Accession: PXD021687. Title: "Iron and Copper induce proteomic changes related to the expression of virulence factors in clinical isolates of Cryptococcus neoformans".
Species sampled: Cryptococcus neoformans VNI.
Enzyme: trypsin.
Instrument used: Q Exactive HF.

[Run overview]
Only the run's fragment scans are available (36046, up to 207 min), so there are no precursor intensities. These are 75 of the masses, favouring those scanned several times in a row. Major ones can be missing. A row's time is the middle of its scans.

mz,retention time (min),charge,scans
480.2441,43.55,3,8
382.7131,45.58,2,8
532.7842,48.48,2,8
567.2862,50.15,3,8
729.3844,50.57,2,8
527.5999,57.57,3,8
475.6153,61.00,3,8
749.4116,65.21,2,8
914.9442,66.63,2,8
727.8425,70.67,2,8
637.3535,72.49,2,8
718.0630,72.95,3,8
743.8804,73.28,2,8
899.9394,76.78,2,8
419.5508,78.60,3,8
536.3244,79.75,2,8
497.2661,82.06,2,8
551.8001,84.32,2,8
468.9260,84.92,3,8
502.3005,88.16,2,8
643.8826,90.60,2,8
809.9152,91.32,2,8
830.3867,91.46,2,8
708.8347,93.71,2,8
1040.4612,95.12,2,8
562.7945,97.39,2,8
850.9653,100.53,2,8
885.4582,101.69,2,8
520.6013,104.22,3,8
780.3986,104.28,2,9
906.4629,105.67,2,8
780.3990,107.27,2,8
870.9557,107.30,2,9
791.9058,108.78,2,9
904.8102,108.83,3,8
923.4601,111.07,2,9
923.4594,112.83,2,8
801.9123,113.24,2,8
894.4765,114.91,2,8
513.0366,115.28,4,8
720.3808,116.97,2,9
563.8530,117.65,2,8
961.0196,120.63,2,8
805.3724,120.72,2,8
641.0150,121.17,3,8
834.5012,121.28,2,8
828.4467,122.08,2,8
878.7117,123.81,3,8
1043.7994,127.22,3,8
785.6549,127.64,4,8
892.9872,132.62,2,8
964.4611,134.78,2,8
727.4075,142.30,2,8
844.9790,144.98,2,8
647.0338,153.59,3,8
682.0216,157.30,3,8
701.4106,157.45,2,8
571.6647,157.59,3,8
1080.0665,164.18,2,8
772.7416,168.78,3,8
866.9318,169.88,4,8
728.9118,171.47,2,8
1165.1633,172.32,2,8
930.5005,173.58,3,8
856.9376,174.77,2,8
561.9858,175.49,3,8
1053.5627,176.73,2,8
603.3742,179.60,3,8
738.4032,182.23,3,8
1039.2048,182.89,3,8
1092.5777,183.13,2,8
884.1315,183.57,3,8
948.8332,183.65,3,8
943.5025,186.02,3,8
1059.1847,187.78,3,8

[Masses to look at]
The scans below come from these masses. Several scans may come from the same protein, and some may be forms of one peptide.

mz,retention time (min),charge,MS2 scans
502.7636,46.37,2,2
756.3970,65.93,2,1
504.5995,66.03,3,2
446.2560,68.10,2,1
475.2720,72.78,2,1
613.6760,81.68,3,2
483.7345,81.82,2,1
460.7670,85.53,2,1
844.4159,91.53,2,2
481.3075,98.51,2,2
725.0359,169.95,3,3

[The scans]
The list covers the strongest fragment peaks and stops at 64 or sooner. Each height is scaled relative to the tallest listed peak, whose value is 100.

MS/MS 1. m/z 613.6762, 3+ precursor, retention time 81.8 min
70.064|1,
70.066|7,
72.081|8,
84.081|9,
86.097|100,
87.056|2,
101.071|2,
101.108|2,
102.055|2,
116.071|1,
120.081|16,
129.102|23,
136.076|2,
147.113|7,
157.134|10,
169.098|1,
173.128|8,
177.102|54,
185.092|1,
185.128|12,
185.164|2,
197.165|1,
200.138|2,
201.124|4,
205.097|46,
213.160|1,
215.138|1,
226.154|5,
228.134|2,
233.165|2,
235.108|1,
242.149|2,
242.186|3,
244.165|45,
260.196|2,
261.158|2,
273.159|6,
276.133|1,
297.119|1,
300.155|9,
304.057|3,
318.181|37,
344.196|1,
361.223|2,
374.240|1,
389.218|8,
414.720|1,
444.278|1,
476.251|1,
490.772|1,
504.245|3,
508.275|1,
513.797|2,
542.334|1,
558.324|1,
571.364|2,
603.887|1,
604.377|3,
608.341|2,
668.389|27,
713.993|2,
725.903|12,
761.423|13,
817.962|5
Peak labels: 70.066 Imm-P, 84.081 Imm-K-NH3, 86.097 Imm-L/I, 87.056 Imm-N, 101.108 Imm-K, 120.081 Imm-F, 129.102 y1-H2O, 147.113 y1, 157.134 internal LA-CO, 169.098 internal PA, 173.128 internal SI-CO, 177.102 a2, 185.128 internal LA, 200.138 internal LN-CO, 201.124 internal SI, 205.097 b2, 226.154 y2-H2O, 228.134 internal LN, 233.165 internal FL-CO, 244.165 y2, 261.158 internal FL, 300.155 internal LAD, 318.181 b3, 361.223 a4, 389.218 b4, 414.720 b8++, 444.278 y4, 476.251 a5, 504.245 b5, 558.324 y5, 668.389 y13++, 725.903 y14++, 761.423 y15++, 817.962 y16++
First choice: GFLADPARPATALNSIPK
Reliability: 0.99

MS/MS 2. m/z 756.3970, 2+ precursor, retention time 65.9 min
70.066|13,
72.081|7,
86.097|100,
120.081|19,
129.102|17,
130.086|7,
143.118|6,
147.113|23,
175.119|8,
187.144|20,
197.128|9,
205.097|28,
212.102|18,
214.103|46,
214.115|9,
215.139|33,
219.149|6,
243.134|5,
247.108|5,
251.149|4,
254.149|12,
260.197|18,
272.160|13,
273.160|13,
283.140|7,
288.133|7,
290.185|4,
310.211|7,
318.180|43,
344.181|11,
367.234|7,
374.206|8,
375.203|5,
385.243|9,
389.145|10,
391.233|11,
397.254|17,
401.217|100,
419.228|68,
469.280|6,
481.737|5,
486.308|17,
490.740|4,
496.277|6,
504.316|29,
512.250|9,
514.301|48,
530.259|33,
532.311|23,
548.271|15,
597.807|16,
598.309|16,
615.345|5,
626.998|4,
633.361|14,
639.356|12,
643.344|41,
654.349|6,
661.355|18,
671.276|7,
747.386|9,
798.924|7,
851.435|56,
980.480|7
Peak labels: 70.066 Imm-P, 86.097 Imm-L/I, 120.081 Imm-F, 129.102 y1-H2O, 130.086 y1-NH3, 147.113 y1, 187.144 internal LT-CO, 197.128 internal LT-H2O, 205.097 b2, 215.139 internal LT, 243.134 internal IE, 251.149 internal HL, 254.149 internal GLT-H2O, 260.197 y2, 272.160 internal GLT, 290.185 a3, 318.180 b3, 344.181 internal TIE, 385.243 internal GLTI, 391.233 a4, 397.254 y3, 401.217 b4-H2O, 419.228 b4, 481.737 y8-H2O++, 490.740 y8++, 504.316 a5, 514.301 b5-H2O, 532.311 b5, 597.807 y10++, 598.309 y10++ iso1, 633.361 a6, 639.356 y5, 643.344 b6-H2O, 654.349 y11++, 661.355 b6, 747.386 precursor-H2O++, 851.435 y7, 980.480 y8
First choice: FGLTIEPDNQHLK
Reliability: 0.99

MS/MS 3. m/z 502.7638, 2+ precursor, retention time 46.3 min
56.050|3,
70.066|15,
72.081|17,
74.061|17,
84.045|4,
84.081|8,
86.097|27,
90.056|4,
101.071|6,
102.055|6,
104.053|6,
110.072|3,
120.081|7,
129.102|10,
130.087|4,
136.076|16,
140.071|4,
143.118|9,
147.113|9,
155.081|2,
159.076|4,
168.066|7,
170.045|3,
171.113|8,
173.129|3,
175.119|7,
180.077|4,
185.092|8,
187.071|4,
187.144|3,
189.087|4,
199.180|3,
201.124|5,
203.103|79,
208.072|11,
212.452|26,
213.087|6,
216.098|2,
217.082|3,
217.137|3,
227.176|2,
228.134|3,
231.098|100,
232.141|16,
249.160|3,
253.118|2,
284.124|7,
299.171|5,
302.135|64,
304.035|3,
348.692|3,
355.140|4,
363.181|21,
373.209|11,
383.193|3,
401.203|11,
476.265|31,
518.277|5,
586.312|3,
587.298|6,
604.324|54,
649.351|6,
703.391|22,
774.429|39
Peak labels: 72.081 Imm-V, 74.061 a1, 84.045 Imm-E-H2O, 86.097 Imm-L/I, 101.071 Imm-Q, 102.055 Imm-E, 104.053 Imm-M, 143.118 internal AV-CO, 171.113 internal AV, 175.119 y1, 203.103 a2, 213.087 b2-H2O, 228.134 internal VQ, 231.098 b2, 232.141 y2, 284.124 b3-H2O, 299.171 internal AVQ, 302.135 b3, 363.181 y3, 373.209 a4, 383.193 b4-H2O, 401.203 b4, 476.265 y4, 587.298 y5-NH3, 604.324 y5, 703.391 y6, 774.429 y7
First choice: TEAVQIMGR
Reliability: 0.99

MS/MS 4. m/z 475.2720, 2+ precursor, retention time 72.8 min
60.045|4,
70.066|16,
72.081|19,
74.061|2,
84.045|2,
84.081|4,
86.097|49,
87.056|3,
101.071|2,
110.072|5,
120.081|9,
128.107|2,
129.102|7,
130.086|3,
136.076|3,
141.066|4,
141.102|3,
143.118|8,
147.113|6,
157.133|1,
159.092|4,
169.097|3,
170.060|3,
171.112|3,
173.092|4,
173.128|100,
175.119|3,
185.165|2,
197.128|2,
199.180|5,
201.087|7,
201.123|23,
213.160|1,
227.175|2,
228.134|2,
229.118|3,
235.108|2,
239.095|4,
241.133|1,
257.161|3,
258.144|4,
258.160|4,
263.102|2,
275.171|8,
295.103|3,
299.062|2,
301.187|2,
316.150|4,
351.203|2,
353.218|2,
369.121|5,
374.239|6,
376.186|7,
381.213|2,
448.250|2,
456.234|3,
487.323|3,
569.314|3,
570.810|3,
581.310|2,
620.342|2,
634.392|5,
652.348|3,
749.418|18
Peak labels: 60.045 a1, 72.081 Imm-V, 84.045 Imm-Q-NH3, 84.081 Imm-K-NH3, 86.097 Imm-L/I, 101.071 Imm-Q, 120.081 Imm-F, 129.102 y1-H2O, 130.086 y1-NH3, 147.113 y1, 173.128 a2, 185.165 internal LV-CO, 201.123 b2, 213.160 internal LV, 228.134 internal VQ, 229.118 internal ID, 235.108 internal DF-CO, 257.161 y2-H2O, 258.144 y2-NH3, 263.102 internal DF, 275.171 y2, 316.150 b3, 374.239 y3, 376.186 internal IDF, 487.323 y4, 634.392 y5, 749.418 y6
First choice: SIDFLVQK
Reliability: 0.99

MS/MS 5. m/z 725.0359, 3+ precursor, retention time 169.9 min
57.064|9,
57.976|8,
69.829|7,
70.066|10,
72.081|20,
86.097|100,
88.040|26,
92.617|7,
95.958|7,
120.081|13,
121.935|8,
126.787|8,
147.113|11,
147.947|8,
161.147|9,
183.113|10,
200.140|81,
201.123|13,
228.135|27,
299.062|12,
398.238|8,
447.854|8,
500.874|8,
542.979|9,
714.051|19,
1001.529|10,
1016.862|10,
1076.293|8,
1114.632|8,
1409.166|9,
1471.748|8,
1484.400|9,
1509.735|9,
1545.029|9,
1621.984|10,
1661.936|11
Peak labels: 70.066 Imm-P, 72.081 Imm-V, 86.097 Imm-L/I, 88.040 Imm-D, 147.113 y1, 183.113 b2-NH3, 200.140 b2
First choice: AKAKASVDSSSELDDSAPAPVK
Reliability: 0.45

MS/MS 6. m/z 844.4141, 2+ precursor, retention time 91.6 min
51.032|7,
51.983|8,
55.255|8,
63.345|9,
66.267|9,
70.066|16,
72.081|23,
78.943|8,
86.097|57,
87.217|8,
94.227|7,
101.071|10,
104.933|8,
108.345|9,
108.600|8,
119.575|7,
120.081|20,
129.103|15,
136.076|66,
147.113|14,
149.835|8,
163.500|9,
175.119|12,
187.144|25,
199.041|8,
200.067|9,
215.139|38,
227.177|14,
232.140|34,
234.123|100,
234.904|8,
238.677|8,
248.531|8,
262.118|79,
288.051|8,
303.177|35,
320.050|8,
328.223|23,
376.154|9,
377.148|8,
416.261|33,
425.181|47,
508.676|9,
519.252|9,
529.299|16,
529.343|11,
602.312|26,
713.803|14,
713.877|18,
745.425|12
Peak labels: 86.097 Imm-L/I, 120.081 Imm-F, 136.076 Imm-Y, 175.119 y1, 227.177 internal IL, 232.140 y2, 234.123 a2, 262.118 b2, 303.177 y3, 416.261 y4, 425.181 b3, 529.343 y5, 745.425 y7
First choice: NFYGSSISSTDILAGR
Reliability: 0.99

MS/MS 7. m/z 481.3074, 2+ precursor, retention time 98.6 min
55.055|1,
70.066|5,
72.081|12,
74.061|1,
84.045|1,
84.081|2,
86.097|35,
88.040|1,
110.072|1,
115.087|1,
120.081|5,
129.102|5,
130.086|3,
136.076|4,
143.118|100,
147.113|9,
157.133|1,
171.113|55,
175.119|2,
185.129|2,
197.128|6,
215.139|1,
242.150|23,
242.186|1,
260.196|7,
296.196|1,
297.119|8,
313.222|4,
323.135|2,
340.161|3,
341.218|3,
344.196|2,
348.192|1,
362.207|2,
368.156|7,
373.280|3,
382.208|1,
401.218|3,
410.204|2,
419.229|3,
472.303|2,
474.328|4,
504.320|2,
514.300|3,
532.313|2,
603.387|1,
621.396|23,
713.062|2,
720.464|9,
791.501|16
Peak labels: 72.081 Imm-V, 74.061 Imm-T, 84.081 Imm-K-NH3, 86.097 Imm-L/I, 120.081 Imm-F, 129.102 y1-H2O, 130.086 y1-NH3, 143.118 a2, 147.113 y1, 157.133 internal LA-CO, 171.113 b2, 185.129 internal LA, 197.128 internal TI-H2O, 215.139 internal TI, 242.150 b3, 242.186 y2-H2O, 260.196 y2, 313.222 a4, 341.218 b4, 344.196 internal FTI-H2O, 348.192 internal VFT, 362.207 internal FTI, 373.280 y3, 419.229 internal AVFT, 472.303 precursor-H2O++, 474.328 y4, 603.387 y5-H2O, 621.396 y5, 720.464 y6, 791.501 y7
First choice: GLAVFTIIK
Reliability: 0.99

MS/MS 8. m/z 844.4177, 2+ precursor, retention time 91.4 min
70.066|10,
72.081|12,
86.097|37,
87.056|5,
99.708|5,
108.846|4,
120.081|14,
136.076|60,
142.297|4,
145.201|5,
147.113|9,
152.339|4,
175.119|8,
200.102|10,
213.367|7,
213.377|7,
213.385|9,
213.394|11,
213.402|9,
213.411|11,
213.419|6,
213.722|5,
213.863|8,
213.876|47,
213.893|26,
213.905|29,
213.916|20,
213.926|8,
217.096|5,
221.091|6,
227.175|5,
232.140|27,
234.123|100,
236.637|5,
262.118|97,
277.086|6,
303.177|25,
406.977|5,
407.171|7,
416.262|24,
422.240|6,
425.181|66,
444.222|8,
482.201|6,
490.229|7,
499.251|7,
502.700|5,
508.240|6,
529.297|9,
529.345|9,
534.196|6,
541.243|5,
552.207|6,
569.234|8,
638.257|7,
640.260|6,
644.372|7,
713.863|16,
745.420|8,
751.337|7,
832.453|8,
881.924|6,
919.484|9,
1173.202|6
Same precursor as scan 6 and at about the same time. Recurring here: that scan's b2, b3, y1, y2, y3, y4, y5 and y7.
Peak labels: 86.097 Imm-L/I, 87.056 a1, 120.081 Imm-F, 136.076 Imm-Y, 175.119 y1, 221.091 internal YG, 227.175 internal IL, 232.140 y2, 234.123 a2, 262.118 b2, 303.177 y3, 407.171 b3-H2O, 416.262 y4, 425.181 b3, 482.201 b4, 529.345 y5, 541.243 a5, 552.207 b5-NH3, 569.234 b5, 638.257 b6-H2O, 644.372 y6, 713.863 y14++, 745.420 y7, 751.337 b7-H2O, 832.453 y8, 919.484 y9
First choice: NFYGSSISSTDILAGR
Reliability: 0.99

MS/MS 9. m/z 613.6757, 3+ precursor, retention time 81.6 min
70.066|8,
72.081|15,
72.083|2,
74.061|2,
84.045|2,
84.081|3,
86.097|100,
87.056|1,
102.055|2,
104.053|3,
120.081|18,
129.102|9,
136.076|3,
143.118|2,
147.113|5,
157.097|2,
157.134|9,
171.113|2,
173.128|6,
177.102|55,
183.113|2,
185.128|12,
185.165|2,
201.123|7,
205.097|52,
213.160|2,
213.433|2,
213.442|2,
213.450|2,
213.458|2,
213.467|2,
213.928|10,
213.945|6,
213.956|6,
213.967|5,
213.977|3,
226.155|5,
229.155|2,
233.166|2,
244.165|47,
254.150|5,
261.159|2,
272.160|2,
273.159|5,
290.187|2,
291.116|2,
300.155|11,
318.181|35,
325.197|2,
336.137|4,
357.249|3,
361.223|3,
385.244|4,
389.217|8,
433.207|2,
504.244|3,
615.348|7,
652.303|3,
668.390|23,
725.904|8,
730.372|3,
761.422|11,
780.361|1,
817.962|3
Same precursor as scan 1 and at about the same time. Shared peaks include scan 1's b4, b5, y1, y2, y13++, y14++, y15++ and y16++.
Peak labels: 70.066 Imm-P, 74.061 y1++, 84.081 Imm-K-NH3, 86.097 Imm-L/I, 87.056 Imm-N, 120.081 Imm-F, 129.102 y1-H2O, 147.113 y1, 157.134 internal LA-CO, 173.128 internal SI-CO, 177.102 a2, 183.113 internal SI-H2O, 185.128 internal LA, 201.123 internal SI, 205.097 b2, 226.155 y2-H2O, 233.166 internal FL-CO, 244.165 y2, 261.159 internal FL, 290.187 a3, 300.155 internal LAD, 318.181 b3, 325.197 internal PAR, 357.249 y3, 361.223 a4, 389.217 b4, 504.244 b5, 668.390 y13++, 725.904 y14++, 761.422 y15++, 817.962 y16++
First choice: GFLADPARPATALNSIPK
Reliability: 0.90

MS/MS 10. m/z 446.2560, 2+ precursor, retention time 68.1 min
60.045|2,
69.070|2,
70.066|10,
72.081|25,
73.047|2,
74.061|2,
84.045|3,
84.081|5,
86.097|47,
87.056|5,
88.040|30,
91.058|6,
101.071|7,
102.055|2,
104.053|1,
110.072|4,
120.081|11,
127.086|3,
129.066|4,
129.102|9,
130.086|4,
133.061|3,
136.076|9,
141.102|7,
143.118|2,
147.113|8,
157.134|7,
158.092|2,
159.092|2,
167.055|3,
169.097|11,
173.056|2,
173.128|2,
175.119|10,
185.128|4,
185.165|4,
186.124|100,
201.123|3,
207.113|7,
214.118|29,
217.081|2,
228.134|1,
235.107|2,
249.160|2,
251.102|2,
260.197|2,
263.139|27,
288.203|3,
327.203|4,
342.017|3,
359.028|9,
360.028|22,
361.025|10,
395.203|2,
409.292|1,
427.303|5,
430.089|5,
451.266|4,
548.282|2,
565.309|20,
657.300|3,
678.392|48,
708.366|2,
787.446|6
Peak labels: 72.081 Imm-V, 86.097 Imm-L/I, 87.056 a1, 136.076 Imm-Y, 158.092 y1-NH3, 175.119 y1, 186.124 a2, 214.118 b2, 228.134 internal LN, 288.203 y2, 327.203 b3, 451.266 y3, 548.282 y4-NH3, 565.309 y4, 678.392 y5
First choice: NVLNYLR
Reliability: 0.99

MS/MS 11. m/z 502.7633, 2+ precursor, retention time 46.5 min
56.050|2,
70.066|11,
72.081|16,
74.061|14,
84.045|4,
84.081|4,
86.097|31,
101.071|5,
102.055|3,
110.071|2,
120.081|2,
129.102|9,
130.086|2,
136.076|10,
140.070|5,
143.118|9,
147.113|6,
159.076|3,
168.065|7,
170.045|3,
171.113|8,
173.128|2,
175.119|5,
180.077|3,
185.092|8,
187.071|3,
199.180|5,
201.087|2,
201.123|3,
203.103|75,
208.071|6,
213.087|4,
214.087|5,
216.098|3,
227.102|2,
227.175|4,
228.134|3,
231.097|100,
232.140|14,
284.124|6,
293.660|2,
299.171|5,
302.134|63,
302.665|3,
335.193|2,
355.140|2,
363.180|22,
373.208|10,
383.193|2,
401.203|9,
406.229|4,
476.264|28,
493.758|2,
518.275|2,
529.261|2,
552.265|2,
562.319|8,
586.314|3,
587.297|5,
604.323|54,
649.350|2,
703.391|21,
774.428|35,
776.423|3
The same precursor as scan 3 and at about the same time. The peaks in common include scan 3's b4, y1, y2, y3, y4, y5, y6 and y7.
Peak labels: 72.081 Imm-V, 74.061 a1, 84.045 Imm-E-H2O, 86.097 Imm-L/I, 101.071 Imm-Q, 102.055 Imm-E, 143.118 internal AV-CO, 171.113 internal AV, 175.119 y1, 201.087 internal EA, 203.103 a2, 213.087 b2-H2O, 228.134 internal VQ, 231.097 b2, 232.140 y2, 284.124 b3-H2O, 299.171 internal AVQ, 302.134 b3, 302.665 y5++, 363.180 y3, 373.208 a4, 383.193 b4-H2O, 401.203 b4, 476.264 y4, 493.758 precursor-H2O++, 529.261 b5, 587.297 y5-NH3, 604.323 y5, 703.391 y6, 774.428 y7
First choice: TEAVQIMGR
Reliability: 0.99

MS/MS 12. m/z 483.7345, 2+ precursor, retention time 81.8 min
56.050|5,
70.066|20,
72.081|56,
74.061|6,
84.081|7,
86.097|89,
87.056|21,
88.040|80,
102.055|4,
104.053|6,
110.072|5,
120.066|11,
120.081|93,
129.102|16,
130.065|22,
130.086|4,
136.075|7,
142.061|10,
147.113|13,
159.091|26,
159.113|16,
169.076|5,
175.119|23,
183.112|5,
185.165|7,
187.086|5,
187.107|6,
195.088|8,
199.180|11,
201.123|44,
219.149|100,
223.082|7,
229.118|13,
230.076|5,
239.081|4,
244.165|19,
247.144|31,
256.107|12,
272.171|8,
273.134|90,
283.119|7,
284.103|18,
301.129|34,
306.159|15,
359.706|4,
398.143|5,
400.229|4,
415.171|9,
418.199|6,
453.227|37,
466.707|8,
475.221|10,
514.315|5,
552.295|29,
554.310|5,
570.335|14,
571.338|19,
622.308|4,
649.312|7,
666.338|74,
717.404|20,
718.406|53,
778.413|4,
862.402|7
Peak labels: 72.081 Imm-V, 87.056 a1, 104.053 Imm-M, 120.081 Imm-F, 159.091 Imm-W, 175.119 y1, 219.149 internal VF-CO, 247.144 internal VF, 273.134 a2, 283.119 b2-H2O, 284.103 b2-NH3, 301.129 b2, 306.159 y2, 398.143 b3-NH3, 415.171 b3, 418.199 y6-NH3++, 453.227 y3, 475.221 precursor-NH3++, 552.295 y4, 649.312 y5-NH3, 666.338 y5
First choice: NWNVFMR
Reliability: 0.99

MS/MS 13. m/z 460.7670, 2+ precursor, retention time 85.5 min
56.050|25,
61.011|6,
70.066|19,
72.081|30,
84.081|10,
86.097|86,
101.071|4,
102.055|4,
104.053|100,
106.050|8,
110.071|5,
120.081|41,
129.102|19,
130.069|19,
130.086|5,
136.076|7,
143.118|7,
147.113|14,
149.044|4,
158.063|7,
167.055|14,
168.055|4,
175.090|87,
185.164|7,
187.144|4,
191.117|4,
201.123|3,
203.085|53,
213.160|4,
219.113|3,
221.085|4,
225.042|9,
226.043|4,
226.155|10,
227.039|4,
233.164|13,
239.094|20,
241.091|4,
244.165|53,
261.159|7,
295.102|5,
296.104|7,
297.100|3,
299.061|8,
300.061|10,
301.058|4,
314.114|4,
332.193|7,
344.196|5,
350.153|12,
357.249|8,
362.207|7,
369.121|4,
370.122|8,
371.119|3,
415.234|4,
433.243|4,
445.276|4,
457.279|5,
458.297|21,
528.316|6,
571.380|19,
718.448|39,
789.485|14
Peak labels: 70.066 Imm-P, 84.081 Imm-K-NH3, 86.097 Imm-L/I, 104.053 Imm-M, 120.081 Imm-F, 129.102 y1-H2O, 130.086 y1-NH3, 147.113 y1, 175.090 a2, 191.117 internal AF-CO, 203.085 b2, 219.113 internal AF, 226.155 y2-H2O, 233.164 internal FI-CO, 244.165 y2, 261.159 internal FI, 344.196 internal FIT-H2O, 350.153 b3, 357.249 y3, 362.207 internal FIT, 433.243 internal AFIT, 458.297 y4, 571.380 y5, 718.448 y6, 789.485 y7
First choice: MAFITLPK
Reliability: 0.99

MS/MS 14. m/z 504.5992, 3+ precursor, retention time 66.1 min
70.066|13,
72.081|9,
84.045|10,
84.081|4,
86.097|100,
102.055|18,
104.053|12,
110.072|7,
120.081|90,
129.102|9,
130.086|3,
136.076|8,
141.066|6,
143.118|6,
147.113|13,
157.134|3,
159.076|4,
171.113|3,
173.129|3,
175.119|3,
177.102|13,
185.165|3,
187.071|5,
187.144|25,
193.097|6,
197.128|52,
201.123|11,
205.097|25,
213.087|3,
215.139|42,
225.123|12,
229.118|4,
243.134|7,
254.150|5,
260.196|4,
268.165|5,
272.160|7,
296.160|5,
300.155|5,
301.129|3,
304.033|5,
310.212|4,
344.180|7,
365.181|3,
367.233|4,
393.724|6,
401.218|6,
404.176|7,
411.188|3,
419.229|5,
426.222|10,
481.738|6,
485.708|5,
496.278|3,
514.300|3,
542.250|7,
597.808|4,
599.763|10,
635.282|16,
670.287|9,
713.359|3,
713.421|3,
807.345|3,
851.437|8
Same neutral mass as scan 2, at another charge and at about the same time. Shared peaks include that scan's b2, b4, y1, y2, y7 and y10++.
Peak labels: 70.066 Imm-P, 84.045 Imm-E-H2O, 84.081 Imm-K-NH3, 86.097 Imm-L/I, 102.055 Imm-E, 110.072 Imm-H, 120.081 Imm-F, 129.102 y1-H2O, 130.086 y1-NH3, 143.118 internal GL-CO, 147.113 y1, 171.113 internal GL, 177.102 a2, 187.144 internal LT-CO, 197.128 internal LT-H2O, 205.097 b2, 213.087 internal PD, 215.139 internal LT, 225.123 internal IE-H2O, 243.134 internal IE, 254.150 internal GLT-H2O, 260.196 y2, 272.160 internal GLT, 344.180 internal TIE, 401.218 b4-H2O, 419.229 b4, 426.222 y7++, 481.738 y8-H2O++, 514.300 b5-H2O, 597.808 y10++, 851.437 y7
First choice: FGLTIEPDNQHLK
Reliability: 0.99

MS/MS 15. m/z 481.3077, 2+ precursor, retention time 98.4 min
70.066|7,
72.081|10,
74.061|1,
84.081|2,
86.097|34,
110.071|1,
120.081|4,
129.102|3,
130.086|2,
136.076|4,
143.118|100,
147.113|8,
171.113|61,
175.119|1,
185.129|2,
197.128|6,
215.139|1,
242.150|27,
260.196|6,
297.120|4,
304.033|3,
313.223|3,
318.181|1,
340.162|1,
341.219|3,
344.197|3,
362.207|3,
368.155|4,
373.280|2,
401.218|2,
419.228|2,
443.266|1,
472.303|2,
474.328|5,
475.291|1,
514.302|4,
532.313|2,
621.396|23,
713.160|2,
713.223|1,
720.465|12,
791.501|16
The same precursor as scan 7 and at about the same time. The peaks in common include scan 7's b4, y1, y2, y3, y4, y5, y6 and y7.
Peak labels: 72.081 Imm-V, 74.061 Imm-T, 84.081 Imm-K-NH3, 86.097 Imm-L/I, 120.081 Imm-F, 129.102 y1-H2O, 130.086 y1-NH3, 143.118 a2, 147.113 y1, 171.113 b2, 185.129 internal LA, 197.128 internal TI-H2O, 215.139 internal TI, 242.150 b3, 260.196 y2, 313.223 a4, 318.181 internal AVF, 341.219 b4, 344.197 internal FTI-H2O, 362.207 internal FTI, 373.280 y3, 419.228 internal AVFT, 472.303 precursor-H2O++, 474.328 y4, 475.291 internal FTII, 621.396 y5, 720.465 y6, 791.501 y7
First choice: GLAVFTIIK
Reliability: 0.99

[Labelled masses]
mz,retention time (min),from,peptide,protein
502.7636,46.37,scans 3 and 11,TEAVQIMGR,hydroxyacylglutathione hydrolase (J9VL99)
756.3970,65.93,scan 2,FGLTIEPDNQHLK,hydroxyacylglutathione hydrolase (J9VL99)
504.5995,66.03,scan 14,FGLTIEPDNQHLK,hydroxyacylglutathione hydrolase (J9VL99)
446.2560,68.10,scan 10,NVLNYLR,carnosine N-methyltransferase (J9VJT3)
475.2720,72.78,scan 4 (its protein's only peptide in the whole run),SIDFLVQK,Acyl-protein thioesterase 1 (J9VP72) (rests on one peptide)
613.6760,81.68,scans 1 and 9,GFLADPARPATALNSIPK,SH3 domain-containing protein (J9VVY7)
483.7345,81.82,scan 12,NWNVFMR,hydroxyacylglutathione hydrolase (J9VL99)
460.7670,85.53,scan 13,MAFITLPK,carnosine N-methyltransferase (J9VJT3)
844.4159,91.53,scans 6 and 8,NFYGSSISSTDILAGR,SH3 domain-containing protein (J9VVY7)
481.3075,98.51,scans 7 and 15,GLAVFTIIK,SH3 domain-containing protein (J9VVY7)
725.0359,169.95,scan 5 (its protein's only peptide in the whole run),AKAKASVDSSSELDDSAPAPVK (only a guess),"Uncharacterized protein (J9W171), if the peptide is right (rests on one peptide)"

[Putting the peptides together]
- Scans 1, 6, 7, 8, 9 and 15: 3 peptides of SH3 domain-containing protein (CNAG_06399, J9VVY7). These scans cover residues 49-66, 74-82 and 206-221 of its 297 residues.
- Scans 2, 3, 11, 12 and 14: 3 peptides of hydroxyacylglutathione hydrolase (CNAG_01128, J9VL99). These scans cover residues 204-216, 239-245 and 258-266 of its 274 residues.
- Scans 10 and 13: 2 peptides of carnosine N-methyltransferase (CNAG_00739, J9VJT3). These scans cover residues 34-41 and 352-358 of its 447 residues.